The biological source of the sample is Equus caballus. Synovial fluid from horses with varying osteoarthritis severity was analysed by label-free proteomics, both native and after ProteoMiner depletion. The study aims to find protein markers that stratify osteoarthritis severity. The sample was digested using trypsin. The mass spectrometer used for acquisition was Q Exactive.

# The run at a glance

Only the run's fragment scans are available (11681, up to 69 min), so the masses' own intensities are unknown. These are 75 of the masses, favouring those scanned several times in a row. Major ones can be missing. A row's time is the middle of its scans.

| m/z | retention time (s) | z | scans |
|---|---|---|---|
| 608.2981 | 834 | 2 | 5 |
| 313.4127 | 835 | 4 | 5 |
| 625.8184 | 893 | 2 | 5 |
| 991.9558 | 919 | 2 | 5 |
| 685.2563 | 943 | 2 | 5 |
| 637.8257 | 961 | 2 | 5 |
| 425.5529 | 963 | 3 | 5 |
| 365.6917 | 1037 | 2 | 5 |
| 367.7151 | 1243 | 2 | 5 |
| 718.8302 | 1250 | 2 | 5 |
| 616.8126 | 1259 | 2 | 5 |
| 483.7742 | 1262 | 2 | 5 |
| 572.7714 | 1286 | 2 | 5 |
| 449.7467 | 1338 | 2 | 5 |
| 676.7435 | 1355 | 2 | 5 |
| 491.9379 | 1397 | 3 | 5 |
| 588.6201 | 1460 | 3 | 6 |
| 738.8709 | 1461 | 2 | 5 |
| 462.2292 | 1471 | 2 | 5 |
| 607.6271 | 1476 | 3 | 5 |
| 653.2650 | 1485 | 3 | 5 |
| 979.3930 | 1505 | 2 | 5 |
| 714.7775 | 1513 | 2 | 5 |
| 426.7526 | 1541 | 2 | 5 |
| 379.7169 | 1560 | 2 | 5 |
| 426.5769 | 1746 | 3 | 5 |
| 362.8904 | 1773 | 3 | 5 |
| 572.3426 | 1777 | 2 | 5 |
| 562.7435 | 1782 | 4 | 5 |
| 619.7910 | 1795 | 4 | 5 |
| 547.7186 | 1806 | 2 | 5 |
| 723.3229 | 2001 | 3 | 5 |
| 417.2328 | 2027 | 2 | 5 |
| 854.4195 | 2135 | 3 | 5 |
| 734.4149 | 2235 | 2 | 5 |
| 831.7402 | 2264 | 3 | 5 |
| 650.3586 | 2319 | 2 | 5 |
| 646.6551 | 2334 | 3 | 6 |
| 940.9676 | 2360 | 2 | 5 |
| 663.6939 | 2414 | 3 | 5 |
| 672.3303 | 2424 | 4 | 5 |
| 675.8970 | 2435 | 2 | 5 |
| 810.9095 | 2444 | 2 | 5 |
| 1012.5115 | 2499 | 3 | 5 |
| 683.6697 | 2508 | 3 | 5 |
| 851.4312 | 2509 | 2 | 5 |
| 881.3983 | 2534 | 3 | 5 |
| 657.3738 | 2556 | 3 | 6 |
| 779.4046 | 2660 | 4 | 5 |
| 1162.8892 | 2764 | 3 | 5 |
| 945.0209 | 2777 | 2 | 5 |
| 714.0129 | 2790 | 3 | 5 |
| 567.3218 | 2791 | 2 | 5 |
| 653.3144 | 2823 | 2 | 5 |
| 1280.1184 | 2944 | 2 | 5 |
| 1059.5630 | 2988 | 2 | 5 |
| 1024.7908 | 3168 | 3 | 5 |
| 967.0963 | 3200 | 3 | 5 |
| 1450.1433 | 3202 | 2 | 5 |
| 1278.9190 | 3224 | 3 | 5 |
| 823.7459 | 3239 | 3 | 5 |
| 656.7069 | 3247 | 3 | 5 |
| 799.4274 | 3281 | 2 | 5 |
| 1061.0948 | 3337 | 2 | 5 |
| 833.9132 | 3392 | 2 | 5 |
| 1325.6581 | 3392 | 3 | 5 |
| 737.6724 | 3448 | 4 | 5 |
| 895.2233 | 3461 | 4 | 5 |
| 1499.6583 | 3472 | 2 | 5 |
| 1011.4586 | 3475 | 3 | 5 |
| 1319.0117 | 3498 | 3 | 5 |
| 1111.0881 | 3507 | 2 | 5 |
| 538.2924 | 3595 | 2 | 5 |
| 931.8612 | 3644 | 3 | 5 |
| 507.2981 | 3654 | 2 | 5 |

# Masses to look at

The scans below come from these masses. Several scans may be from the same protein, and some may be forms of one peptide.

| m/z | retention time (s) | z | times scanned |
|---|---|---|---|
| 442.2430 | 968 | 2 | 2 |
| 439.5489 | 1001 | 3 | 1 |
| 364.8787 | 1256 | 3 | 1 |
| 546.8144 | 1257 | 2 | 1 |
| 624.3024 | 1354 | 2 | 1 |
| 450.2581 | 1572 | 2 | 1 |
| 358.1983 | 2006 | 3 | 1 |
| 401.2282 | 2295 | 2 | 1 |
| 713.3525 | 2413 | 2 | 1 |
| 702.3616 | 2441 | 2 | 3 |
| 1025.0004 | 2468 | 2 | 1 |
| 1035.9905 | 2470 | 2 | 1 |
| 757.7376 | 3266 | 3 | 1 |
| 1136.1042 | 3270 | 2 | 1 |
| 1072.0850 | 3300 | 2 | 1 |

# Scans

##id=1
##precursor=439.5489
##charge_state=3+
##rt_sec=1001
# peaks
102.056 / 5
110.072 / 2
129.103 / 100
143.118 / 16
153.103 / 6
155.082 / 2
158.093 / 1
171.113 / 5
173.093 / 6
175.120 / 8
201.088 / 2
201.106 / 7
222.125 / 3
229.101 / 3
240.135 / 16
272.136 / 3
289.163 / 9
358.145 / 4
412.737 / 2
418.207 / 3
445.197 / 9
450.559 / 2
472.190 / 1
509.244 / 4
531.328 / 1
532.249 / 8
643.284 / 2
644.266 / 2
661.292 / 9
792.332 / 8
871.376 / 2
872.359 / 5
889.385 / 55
Potential peptides:
  VAEKPMENENR: confident, 99%
Source protein: Inter-alpha-trypsin inhibitor heavy chain 4 (ITIH4, A0A3Q2H3F6)
Ion assignments: [(175.120, "y1"), (289.163, "y2"), (418.207, "y3"), (532.249, "y4"), (661.292, "y5"), (792.332, "y6"), (889.385, "y7"), (445.197, "y7²⁺"), (509.244, "y8²⁺"), (171.113, "b2"), (158.093, "y1-NH3"), (272.136, "y2-NH3"), (643.284, "y5-H2O"), (644.266, "y5-NH3"), (871.376, "y7-H2O"), (872.359, "y7-NH3"), (153.103, "b2-H2O"), (143.118, "a2"), (173.093, "internal-AE-CO"), (201.088, "internal-AE"), (201.106, "internal-PM-CO"), (229.101, "internal-PM"), (358.145, "internal-PME"), (472.190, "internal-PMEN"), (102.056, "immonium E")]

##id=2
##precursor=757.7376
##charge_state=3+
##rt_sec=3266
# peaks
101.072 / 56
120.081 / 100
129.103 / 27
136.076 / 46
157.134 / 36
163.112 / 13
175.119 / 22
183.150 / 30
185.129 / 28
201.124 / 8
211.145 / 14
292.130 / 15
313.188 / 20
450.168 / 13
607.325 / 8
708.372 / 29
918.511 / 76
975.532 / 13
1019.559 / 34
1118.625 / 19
Potential peptides:
  ALQMSLAYQFVTPLTSMTIR: probable, 90%
Source protein: Inter-alpha-trypsin inhibitor heavy chain H1 (ITIH1, A0A9L0S1S1)
Ion assignments: [(175.119, "y1"), (607.325, "y5"), (708.372, "y6"), (918.511, "y8"), (1019.559, "y9"), (1118.625, "y10"), (185.129, "b2"), (313.188, "b3"), (157.134, "a2"), (183.150, "internal-PL-CO"), (201.124, "internal-SL"), (211.145, "internal-PL"), (292.130, "internal-YQ"), (101.072, "immonium Q"), (120.081, "immonium F"), (136.076, "immonium Y")]

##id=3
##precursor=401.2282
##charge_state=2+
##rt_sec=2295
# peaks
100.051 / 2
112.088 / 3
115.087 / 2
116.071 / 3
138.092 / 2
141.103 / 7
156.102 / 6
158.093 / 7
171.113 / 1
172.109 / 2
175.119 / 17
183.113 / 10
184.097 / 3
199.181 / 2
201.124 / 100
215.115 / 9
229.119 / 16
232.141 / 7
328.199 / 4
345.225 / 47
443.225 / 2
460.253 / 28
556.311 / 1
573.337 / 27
Potential peptides:
  DLLDIGR: confident, 99%
Source protein: Complement factor B (CFB, A0A3Q2IDD2)
Ion assignments: [(175.119, "y1"), (232.141, "y2"), (345.225, "y3"), (460.253, "y4"), (573.337, "y5"), (229.119, "b2"), (158.093, "y1-NH3"), (215.115, "y2-NH3"), (328.199, "y3-NH3"), (443.225, "y4-NH3"), (556.311, "y5-NH3"), (201.124, "a2"), (171.113, "internal-IG"), (112.088, "immonium R-NH3")]

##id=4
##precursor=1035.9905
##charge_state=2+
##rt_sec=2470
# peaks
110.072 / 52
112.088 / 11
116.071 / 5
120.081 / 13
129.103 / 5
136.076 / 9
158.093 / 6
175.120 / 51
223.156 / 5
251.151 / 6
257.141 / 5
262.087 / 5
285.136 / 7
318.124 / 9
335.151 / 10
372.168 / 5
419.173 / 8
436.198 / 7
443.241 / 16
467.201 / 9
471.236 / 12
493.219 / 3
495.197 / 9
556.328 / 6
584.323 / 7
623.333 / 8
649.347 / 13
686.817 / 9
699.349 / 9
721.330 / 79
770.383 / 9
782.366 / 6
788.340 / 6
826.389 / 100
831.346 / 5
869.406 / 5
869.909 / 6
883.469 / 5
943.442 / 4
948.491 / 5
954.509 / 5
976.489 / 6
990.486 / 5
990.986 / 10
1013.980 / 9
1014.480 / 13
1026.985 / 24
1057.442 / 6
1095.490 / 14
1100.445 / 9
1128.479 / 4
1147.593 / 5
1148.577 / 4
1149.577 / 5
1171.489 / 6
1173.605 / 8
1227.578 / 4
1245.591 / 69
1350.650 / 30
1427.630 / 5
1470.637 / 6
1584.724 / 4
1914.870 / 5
Potential peptides: no reliable match

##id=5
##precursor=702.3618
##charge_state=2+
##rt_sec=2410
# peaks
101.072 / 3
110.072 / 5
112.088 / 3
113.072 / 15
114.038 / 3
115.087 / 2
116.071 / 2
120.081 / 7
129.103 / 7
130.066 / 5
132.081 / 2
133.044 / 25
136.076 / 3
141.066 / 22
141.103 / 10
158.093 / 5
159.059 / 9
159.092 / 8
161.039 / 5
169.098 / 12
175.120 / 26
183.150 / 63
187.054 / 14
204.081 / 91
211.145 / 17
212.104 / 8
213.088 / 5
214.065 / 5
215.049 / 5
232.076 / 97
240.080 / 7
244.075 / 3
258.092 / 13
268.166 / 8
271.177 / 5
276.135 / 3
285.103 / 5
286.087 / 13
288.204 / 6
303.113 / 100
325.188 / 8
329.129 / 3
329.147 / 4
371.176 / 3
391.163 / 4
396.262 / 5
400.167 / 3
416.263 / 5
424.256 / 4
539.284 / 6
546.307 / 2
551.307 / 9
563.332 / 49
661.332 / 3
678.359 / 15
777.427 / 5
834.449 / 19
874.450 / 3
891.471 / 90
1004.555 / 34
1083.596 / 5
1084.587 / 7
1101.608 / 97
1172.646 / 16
Potential peptides:
  C[Carbamidomethyl]AAPLGGVDFQLR: confident, 99%
Source protein: Alpha-1-B glycoprotein (A1BG, F6VJR6)
Ion assignments: [(175.120, "y1"), (288.204, "y2"), (416.263, "y3"), (563.332, "y4"), (678.359, "y5"), (777.427, "y6"), (834.449, "y7"), (891.471, "y8"), (1004.555, "y9"), (1101.608, "y10"), (551.307, "y10²⁺"), (1172.646, "y11"), (232.076, "b2"), (303.113, "b3"), (400.167, "b4"), (158.093, "y1-NH3"), (271.177, "y2-NH3"), (546.307, "y4-NH3"), (661.332, "y5-NH3"), (874.450, "y8-NH3"), (1083.596, "y10-H2O"), (1084.587, "y10-NH3"), (214.065, "b2-H2O"), (285.103, "b3-H2O"), (133.044, "a1"), (204.081, "a2"), (141.103, "internal-AP-CO"), (169.098, "internal-AP"), (183.150, "internal-PL-CO"), (211.145, "internal-PL"), (268.166, "internal-PLG"), (276.135, "internal-FQ"), (325.188, "internal-PLGG"), (329.147, "internal-GGVD"), (391.163, "internal-DFQ"), (424.256, "internal-PLGGV"), (539.284, "internal-PLGGVD"), (101.072, "immonium Q"), (112.088, "immonium R-NH3"), (120.081, "immonium F")]

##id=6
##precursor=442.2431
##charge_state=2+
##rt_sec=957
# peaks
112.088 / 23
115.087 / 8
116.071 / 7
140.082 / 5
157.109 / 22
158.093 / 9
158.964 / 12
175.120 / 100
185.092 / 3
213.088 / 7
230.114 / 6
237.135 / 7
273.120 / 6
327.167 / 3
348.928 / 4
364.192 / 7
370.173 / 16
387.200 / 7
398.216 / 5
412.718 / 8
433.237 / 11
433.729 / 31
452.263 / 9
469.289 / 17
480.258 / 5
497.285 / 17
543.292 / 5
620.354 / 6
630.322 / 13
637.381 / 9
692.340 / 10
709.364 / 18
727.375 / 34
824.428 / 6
Potential peptides:
  RPSGVPDR: confident, 99%
Source protein: a variant or close relative of Immmunoglobulin lambda light chain variable region (IGL, A0A0A1E981)
Ion assignments: [(175.120, "y1"), (387.200, "y3"), (543.292, "y5"), (630.322, "y6"), (727.375, "y7"), (364.192, "y7²⁺"), (398.216, "b4"), (497.285, "b5"), (709.364, "b7"), (157.109, "y1-H2O"), (158.093, "y1-NH3"), (273.120, "y2-NH3"), (370.173, "y3-NH3"), (237.135, "b2-NH3"), (480.258, "b5-NH3"), (692.340, "b7-NH3"), (469.289, "a5"), (433.237, "parent-H2O²⁺"), (433.729, "parent-NH3²⁺"), (185.092, "internal-PS"), (213.088, "internal-PD"), (112.088, "immonium R-NH3")]

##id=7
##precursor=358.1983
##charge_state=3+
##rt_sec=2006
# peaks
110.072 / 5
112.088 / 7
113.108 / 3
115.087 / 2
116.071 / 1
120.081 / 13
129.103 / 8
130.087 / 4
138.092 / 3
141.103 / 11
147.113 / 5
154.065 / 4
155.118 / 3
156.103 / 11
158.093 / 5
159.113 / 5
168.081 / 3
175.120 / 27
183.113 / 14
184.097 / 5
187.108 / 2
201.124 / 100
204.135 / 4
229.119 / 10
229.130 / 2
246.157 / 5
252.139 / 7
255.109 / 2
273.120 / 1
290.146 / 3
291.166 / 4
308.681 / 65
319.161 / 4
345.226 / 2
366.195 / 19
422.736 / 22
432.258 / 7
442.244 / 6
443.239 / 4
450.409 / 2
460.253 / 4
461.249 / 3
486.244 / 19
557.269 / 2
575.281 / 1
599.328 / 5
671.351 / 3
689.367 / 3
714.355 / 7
Potential peptides:
  DLLDIGRDR: confident, 99%
Source protein: Complement factor B (CFB, A0A3Q2IDD2)
Ion assignments: [(175.120, "y1"), (290.146, "y2"), (252.139, "y4²⁺"), (308.681, "y5²⁺"), (366.195, "y6²⁺"), (422.736, "y7²⁺"), (229.119, "b2"), (158.093, "y1-NH3"), (273.120, "y2-NH3"), (486.244, "y4-NH3"), (599.328, "y5-NH3"), (714.355, "y6-NH3"), (201.124, "a2"), (442.244, "internal-DIGR"), (112.088, "immonium R-NH3")]

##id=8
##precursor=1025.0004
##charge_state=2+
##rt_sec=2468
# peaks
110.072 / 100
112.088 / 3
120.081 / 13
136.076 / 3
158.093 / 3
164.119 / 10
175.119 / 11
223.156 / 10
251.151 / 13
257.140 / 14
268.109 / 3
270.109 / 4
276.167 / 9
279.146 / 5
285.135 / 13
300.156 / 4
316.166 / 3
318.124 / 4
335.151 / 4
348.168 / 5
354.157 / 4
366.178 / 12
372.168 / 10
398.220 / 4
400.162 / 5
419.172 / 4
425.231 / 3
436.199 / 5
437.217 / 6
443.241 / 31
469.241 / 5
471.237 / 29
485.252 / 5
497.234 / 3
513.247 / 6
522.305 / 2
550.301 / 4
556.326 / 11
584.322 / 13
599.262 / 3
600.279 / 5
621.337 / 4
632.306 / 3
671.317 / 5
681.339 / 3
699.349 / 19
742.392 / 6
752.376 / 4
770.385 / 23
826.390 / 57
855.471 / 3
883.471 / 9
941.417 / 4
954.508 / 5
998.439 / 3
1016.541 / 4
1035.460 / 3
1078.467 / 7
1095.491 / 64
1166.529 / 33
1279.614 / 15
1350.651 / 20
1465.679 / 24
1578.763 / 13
Potential peptides:
  VSFHLDALAPGDGGLYTC[Carbamidomethyl]R: confident, 99%
Source protein: Alpha-1-B glycoprotein (A1BG, F6VJR6)
Ion assignments: [(175.119, "y1"), (335.151, "y2"), (436.199, "y3"), (599.262, "y4"), (826.390, "y7"), (941.417, "y8"), (998.439, "y9"), (1095.491, "y10"), (1166.529, "y11"), (1279.614, "y12"), (1350.651, "y13"), (1465.679, "y14"), (1578.763, "y15"), (471.237, "b4"), (584.322, "b5"), (699.349, "b6"), (770.385, "b7"), (883.471, "b8"), (954.508, "b9"), (158.093, "y1-NH3"), (318.124, "y2-NH3"), (419.172, "y3-NH3"), (1078.467, "y10-NH3"), (316.166, "b3-H2O"), (681.339, "b6-H2O"), (752.376, "b7-H2O"), (443.241, "a4"), (556.326, "a5"), (742.392, "a7"), (855.471, "a8"), (223.156, "internal-HL-CO"), (251.151, "internal-HL"), (257.140, "internal-FH-CO"), (270.109, "internal-PGD"), (285.135, "internal-FH"), (300.156, "internal-LDA"), (354.157, "internal-SFH-H2O"), (366.178, "internal-HLD"), (372.168, "internal-SFH"), (398.220, "internal-FHL"), (437.217, "internal-HLDA"), (485.252, "internal-SFHL"), (497.234, "internal-PGDGGL"), (513.247, "internal-FHLD"), (110.072, "immonium H"), (112.088, "immonium R-NH3"), (120.081, "immonium F"), (136.076, "immonium Y")]

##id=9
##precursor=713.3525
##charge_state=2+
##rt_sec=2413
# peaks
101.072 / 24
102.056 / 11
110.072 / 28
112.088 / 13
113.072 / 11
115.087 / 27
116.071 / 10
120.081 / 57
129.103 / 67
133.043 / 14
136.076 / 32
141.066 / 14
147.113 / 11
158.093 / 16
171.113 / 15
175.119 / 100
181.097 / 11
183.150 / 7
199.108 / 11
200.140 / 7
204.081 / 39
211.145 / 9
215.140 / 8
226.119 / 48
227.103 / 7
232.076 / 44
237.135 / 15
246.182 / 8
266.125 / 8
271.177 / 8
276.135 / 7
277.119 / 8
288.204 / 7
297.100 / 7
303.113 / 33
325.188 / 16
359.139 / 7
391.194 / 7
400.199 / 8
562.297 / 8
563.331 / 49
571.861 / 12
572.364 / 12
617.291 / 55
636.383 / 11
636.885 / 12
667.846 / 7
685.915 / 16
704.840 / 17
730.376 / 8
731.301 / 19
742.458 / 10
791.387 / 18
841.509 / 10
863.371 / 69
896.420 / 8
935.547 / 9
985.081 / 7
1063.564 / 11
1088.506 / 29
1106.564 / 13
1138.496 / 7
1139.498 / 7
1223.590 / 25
Potential peptides:
  C[Carbamidomethyl]AAPLGGVDFQLR with a sodium ion in place of a proton (+21.982 Da) (unlocalised): possible, 40%
Source protein: Alpha-1-B glycoprotein (A1BG, F6VJR6), if the peptide is right
Ion assignments: [(175.119, "y1"), (288.204, "y2"), (563.331, "y4"), (562.297, "y10²⁺"), (232.076, "b2"), (303.113, "b3"), (863.371, "b9"), (1138.496, "b11"), (158.093, "y1-NH3"), (271.177, "y2-NH3"), (896.420, "y8-NH3"), (1106.564, "y10-NH3"), (133.043, "a1"), (204.081, "a2"), (704.840, "parent-NH3²⁺"), (171.113, "internal-LG"), (183.150, "internal-PL-CO"), (211.145, "internal-PL"), (276.135, "internal-FQ"), (325.188, "internal-PLGG"), (101.072, "immonium Q"), (112.088, "immonium R-NH3"), (120.081, "immonium F"), (1139.498, "b11 isotope")]

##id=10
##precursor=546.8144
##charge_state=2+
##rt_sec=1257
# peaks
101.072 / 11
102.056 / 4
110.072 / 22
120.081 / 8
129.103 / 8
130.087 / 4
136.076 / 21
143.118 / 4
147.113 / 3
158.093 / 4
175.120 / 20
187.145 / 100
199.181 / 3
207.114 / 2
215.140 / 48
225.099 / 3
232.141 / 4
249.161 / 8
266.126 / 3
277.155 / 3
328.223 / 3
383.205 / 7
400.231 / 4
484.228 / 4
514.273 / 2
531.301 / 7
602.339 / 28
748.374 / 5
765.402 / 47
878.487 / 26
Potential peptides:
  TLIYANNKR: confident, 99%
Source protein: a variant or close relative of Immmunoglobulin lambda light chain variable region (IGL, A0A0A1E981)
Ion assignments: [(175.120, "y1"), (531.301, "y4"), (602.339, "y5"), (765.402, "y6"), (383.205, "y6²⁺"), (878.487, "y7"), (215.140, "b2"), (328.223, "b3"), (158.093, "y1-NH3"), (400.231, "y3-NH3"), (514.273, "y4-NH3"), (748.374, "y6-NH3"), (187.145, "a2"), (249.161, "internal-IY-CO"), (277.155, "internal-IY"), (136.076, "immonium Y")]

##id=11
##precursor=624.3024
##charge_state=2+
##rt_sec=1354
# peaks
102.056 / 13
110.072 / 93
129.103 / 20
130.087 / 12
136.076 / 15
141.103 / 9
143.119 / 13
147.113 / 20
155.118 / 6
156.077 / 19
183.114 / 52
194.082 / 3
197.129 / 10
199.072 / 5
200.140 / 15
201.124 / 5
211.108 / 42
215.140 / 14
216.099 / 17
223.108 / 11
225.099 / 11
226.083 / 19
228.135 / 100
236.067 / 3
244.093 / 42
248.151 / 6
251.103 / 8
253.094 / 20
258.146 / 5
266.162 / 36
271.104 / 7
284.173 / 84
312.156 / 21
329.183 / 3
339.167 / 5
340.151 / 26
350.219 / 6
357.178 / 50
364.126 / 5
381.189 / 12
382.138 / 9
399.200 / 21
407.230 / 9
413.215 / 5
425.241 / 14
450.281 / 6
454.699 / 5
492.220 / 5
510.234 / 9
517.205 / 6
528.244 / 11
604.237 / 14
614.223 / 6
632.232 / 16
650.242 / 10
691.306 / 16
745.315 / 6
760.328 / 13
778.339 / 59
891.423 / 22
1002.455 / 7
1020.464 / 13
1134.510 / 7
Potential peptides:
  LNEISYEDHK: confident, 99%
Source protein: Complement factor B (CFB, A0A3Q2IDD2)
Ion assignments: [(147.113, "y1"), (284.173, "y2"), (399.200, "y3"), (528.244, "y4"), (691.306, "y5"), (778.339, "y6"), (891.423, "y7"), (1020.464, "y8"), (1134.510, "y9"), (228.135, "b2"), (357.178, "b3"), (129.103, "y1-H2O"), (130.087, "y1-NH3"), (266.162, "y2-H2O"), (381.189, "y3-H2O"), (510.234, "y4-H2O"), (760.328, "y6-H2O"), (1002.455, "y8-H2O"), (211.108, "b2-NH3"), (339.167, "b3-H2O"), (340.151, "b3-NH3"), (200.140, "a2"), (329.183, "a3"), (183.114, "internal-IS-H2O"), (201.124, "internal-IS"), (216.099, "internal-NE-CO"), (223.108, "internal-SY-CO"), (225.099, "internal-DH-CO"), (226.083, "internal-NE-H2O"), (244.093, "internal-NE"), (251.103, "internal-SY"), (253.094, "internal-DH"), (364.126, "internal-EDH-H2O"), (382.138, "internal-EDH"), (102.056, "immonium E"), (110.072, "immonium H"), (136.076, "immonium Y")]

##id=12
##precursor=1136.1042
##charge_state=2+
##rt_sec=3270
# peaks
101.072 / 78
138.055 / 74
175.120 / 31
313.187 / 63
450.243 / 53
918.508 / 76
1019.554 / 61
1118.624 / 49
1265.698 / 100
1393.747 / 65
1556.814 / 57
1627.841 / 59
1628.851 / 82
Same neutral mass as scan 2, in a different charge state and at about the same time. Recurring here: scan 2's b3, y1, y8, y9 and y10.
Potential peptides:
  ALQMSLAYQFVTPLTSMTIR: probable, 90%
Source protein: Inter-alpha-trypsin inhibitor heavy chain H1 (ITIH1, A0A9L0S1S1)
Ion assignments: [(175.120, "y1"), (918.508, "y8"), (1019.554, "y9"), (1118.624, "y10"), (1265.698, "y11"), (1393.747, "y12"), (1556.814, "y13"), (1627.841, "y14"), (313.187, "b3"), (101.072, "immonium Q"), (1628.851, "y14 isotope")]

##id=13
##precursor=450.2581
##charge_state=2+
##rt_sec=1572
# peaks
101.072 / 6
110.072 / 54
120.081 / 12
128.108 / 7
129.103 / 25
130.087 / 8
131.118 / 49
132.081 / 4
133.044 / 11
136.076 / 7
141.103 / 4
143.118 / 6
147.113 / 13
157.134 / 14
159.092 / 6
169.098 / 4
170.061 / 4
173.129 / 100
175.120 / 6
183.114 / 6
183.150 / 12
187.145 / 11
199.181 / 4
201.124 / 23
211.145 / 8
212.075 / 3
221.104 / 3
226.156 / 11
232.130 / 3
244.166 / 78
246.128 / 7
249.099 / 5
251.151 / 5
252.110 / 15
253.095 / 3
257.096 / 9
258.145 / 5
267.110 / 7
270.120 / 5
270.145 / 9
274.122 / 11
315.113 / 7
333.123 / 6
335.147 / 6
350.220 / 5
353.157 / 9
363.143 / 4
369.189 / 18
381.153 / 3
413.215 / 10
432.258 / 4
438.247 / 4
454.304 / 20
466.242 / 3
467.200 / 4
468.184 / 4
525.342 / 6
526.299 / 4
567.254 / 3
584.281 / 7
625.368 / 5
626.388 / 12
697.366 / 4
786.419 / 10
Potential peptides:
  LC[Carbamidomethyl]TAPLPK: confident, 99%
Source protein: Complement factor properdin (CFP, F6SP74)
Ion assignments: [(147.113, "y1"), (244.166, "y2"), (454.304, "y4"), (525.342, "y5"), (626.388, "y6"), (786.419, "y7"), (274.122, "b2"), (129.103, "y1-H2O"), (130.087, "y1-NH3"), (226.156, "y2-H2O"), (246.128, "a2"), (270.145, "internal-TAP"), (315.113, "internal-C[Carbamidomethyl]TA-H2O"), (333.123, "internal-C[Carbamidomethyl]TA"), (133.044, "immonium C(cam)")]

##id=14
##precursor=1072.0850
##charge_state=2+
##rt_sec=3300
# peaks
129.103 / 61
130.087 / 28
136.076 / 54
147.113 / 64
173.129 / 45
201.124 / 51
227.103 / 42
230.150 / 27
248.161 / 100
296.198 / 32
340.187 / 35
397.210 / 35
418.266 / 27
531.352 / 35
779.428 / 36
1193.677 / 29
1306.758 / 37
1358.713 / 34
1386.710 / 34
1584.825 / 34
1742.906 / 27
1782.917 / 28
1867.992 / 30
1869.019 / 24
Potential peptides:
  LSISGTYDLTSILPELGITK plus a sodium ion in place of a proton (+21.982 Da), site not determined: probable, 90%
Source protein: Serpin family A member 1 (SERPINA1, A0A5F5PRE7)
Ion assignments: [(147.113, "y1"), (248.161, "y2"), (418.266, "y4"), (531.352, "y5"), (779.428, "y7"), (1193.677, "y11"), (1306.758, "y12"), (1742.906, "y16"), (201.124, "b2"), (1782.917, "b17"), (129.103, "y1-H2O"), (130.087, "y1-NH3"), (230.150, "y2-H2O"), (296.198, "b3-H2O"), (173.129, "a2"), (136.076, "immonium Y")]

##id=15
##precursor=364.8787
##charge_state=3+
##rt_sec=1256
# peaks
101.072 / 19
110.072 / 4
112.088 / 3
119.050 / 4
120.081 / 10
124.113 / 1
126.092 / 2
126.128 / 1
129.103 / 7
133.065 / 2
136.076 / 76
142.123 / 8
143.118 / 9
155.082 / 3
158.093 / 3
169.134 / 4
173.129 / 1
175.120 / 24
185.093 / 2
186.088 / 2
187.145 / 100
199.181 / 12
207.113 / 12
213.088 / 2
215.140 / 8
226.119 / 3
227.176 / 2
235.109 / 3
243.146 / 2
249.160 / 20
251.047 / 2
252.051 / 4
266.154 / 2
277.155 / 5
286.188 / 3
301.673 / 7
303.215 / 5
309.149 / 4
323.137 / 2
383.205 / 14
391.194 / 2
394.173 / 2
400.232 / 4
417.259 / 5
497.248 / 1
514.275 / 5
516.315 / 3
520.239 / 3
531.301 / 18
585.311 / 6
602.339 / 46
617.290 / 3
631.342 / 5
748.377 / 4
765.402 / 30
Same neutral mass as scan 10, in a different charge state and at about the same time. Shared peaks include that scan's b2, y1, y4, y5, y6 and y6²⁺.
Potential peptides:
  TLIYANNKR: confident, 99%
Source protein: a variant or close relative of Immmunoglobulin lambda light chain variable region (IGL, A0A0A1E981)
Ion assignments: [(175.120, "y1"), (303.215, "y2"), (417.259, "y3"), (531.301, "y4"), (266.154, "y4²⁺"), (602.339, "y5"), (301.673, "y5²⁺"), (765.402, "y6"), (383.205, "y6²⁺"), (215.140, "b2"), (158.093, "y1-NH3"), (286.188, "y2-NH3"), (400.232, "y3-NH3"), (514.275, "y4-NH3"), (585.311, "y5-NH3"), (748.377, "y6-NH3"), (187.145, "a2"), (186.088, "internal-AN"), (199.181, "internal-LI-CO"), (207.113, "internal-YA-CO"), (227.176, "internal-LI"), (235.109, "internal-YA"), (243.146, "internal-NK"), (249.160, "internal-IY-CO"), (277.155, "internal-IY"), (112.088, "immonium R-NH3"), (136.076, "immonium Y")]

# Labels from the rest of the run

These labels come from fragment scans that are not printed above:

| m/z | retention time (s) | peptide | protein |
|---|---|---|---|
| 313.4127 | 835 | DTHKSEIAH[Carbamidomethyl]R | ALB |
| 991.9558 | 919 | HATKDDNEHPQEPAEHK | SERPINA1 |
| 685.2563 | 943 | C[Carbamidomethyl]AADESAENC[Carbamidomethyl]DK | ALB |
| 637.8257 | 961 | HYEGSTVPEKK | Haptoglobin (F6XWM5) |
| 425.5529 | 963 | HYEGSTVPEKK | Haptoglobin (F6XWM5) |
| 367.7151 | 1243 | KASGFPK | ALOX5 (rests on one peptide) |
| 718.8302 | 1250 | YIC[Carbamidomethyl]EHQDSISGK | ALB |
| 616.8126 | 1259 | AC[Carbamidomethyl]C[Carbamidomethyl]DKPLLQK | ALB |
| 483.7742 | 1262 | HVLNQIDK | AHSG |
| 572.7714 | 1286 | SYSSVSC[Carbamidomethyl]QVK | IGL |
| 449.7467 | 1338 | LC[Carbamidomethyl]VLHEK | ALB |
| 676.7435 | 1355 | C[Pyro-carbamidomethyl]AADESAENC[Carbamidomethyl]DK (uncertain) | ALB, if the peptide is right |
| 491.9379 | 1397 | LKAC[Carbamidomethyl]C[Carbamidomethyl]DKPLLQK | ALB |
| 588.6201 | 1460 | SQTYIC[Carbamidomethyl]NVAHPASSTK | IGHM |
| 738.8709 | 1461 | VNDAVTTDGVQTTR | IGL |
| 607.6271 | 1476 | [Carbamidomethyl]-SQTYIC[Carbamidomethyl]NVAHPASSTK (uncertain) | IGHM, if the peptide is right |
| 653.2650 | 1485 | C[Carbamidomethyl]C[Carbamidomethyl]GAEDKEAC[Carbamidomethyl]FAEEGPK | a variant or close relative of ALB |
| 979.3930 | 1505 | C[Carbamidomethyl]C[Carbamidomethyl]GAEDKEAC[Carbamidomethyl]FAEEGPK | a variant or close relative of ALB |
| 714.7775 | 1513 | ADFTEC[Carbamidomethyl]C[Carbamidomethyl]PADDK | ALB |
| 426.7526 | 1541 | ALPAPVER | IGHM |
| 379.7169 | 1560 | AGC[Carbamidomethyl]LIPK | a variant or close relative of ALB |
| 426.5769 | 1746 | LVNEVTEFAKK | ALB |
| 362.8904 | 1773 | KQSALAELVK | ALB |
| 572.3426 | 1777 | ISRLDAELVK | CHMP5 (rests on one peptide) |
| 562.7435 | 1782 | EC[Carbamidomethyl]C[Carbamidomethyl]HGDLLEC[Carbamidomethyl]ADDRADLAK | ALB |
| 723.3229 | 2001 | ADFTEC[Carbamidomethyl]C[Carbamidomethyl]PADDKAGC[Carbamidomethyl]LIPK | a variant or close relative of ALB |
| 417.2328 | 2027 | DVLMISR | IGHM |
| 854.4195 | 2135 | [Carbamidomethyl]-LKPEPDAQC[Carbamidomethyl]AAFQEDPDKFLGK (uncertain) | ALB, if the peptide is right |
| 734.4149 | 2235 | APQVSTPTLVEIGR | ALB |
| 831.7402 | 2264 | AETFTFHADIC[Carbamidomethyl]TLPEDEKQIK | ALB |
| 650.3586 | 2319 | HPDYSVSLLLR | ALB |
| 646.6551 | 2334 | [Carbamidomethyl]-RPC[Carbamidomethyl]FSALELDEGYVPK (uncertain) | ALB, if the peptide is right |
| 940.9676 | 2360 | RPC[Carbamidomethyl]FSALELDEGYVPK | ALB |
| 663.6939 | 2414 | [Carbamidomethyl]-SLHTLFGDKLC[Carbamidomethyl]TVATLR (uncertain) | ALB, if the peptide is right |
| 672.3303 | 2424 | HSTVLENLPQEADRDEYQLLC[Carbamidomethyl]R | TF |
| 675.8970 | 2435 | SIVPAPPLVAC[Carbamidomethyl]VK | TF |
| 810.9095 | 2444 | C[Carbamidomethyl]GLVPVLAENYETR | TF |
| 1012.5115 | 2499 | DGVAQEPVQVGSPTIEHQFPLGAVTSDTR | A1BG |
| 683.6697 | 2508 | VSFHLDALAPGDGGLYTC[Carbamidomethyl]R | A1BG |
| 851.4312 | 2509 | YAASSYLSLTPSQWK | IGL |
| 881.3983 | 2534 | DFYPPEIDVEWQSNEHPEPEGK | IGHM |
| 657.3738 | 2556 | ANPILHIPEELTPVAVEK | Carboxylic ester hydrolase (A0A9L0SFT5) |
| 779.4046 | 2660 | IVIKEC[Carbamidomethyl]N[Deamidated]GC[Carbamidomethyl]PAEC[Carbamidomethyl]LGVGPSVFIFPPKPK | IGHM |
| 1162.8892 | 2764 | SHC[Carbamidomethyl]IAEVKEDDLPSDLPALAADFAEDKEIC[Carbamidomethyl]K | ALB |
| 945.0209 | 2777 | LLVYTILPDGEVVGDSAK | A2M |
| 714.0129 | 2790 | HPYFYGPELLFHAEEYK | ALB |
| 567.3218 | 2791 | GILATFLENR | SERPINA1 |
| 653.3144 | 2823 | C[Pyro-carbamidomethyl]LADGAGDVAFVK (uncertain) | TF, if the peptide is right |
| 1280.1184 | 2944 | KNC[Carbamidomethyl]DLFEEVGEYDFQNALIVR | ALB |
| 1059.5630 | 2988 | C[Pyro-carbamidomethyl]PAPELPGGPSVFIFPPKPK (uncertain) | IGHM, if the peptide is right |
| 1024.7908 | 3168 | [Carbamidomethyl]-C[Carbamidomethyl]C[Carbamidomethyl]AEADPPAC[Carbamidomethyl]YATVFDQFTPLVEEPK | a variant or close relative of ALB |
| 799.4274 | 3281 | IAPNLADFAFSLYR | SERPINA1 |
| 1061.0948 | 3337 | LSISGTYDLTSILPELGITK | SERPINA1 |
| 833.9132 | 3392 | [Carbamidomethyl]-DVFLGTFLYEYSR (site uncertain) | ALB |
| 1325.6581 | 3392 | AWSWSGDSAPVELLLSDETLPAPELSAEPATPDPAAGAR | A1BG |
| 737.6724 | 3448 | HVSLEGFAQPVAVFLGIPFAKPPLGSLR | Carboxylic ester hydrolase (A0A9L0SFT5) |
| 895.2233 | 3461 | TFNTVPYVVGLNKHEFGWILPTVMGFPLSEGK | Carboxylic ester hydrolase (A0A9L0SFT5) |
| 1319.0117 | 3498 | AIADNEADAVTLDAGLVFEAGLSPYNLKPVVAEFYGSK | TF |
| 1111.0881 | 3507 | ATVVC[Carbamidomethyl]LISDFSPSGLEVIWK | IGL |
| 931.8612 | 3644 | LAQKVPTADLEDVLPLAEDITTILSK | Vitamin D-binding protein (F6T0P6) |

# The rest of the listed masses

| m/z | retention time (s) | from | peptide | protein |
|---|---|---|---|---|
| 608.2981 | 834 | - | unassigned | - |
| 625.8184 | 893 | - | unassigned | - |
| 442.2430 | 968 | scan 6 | RPSGVPDR | a variant or close relative of IGL |
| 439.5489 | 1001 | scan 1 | VAEKPMENENR | ITIH4 |
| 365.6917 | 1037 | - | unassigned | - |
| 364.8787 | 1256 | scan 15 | TLIYANNKR | a variant or close relative of IGL |
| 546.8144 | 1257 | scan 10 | TLIYANNKR | a variant or close relative of IGL |
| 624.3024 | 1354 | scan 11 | LNEISYEDHK | CFB |
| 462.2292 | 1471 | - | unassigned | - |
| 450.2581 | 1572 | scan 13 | LC[Carbamidomethyl]TAPLPK | CFP |
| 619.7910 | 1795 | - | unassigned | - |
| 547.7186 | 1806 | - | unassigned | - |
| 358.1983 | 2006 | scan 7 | DLLDIGRDR | CFB |
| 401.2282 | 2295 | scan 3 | DLLDIGR | CFB |
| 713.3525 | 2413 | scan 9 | C[Carbamidomethyl]AAPLGGVDFQLR with a sodium ion in place of a proton (+21.982 Da) (unlocalised) (only a guess) | A1BG, if the peptide is right |
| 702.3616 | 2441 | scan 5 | C[Carbamidomethyl]AAPLGGVDFQLR | A1BG |
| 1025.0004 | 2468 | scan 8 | VSFHLDALAPGDGGLYTC[Carbamidomethyl]R | A1BG |
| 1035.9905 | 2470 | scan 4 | unassigned | - |
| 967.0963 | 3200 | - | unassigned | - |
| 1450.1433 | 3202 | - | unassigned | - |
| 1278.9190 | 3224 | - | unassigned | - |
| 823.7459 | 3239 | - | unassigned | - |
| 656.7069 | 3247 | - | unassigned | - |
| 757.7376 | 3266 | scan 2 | ALQMSLAYQFVTPLTSMTIR | ITIH1 |
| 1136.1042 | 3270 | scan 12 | ALQMSLAYQFVTPLTSMTIR | ITIH1 |
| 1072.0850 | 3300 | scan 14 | LSISGTYDLTSILPELGITK plus a sodium ion in place of a proton (+21.982 Da), site not determined | SERPINA1 |
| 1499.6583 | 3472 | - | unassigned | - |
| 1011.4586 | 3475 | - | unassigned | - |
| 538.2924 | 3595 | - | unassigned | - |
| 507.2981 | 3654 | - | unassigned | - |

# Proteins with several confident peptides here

- Scans 3, 7 and 11: 3 peptides of Complement factor B (CFB, A0A3Q2IDD2). These scans cover residues 339-348 and 407-415 of its 768 residues.
- Scans 5 and 8: 2 peptides of Alpha-1-B glycoprotein (A1BG, F6VJR6). These scans cover residues 235-247 and 265-283 of its 506 residues. Scan 9 may belong here too.
- Scans 6, 10 and 15: 2 peptides of Immmunoglobulin lambda light chain variable region (IGL, A0A0A1E981) or of its close relatives.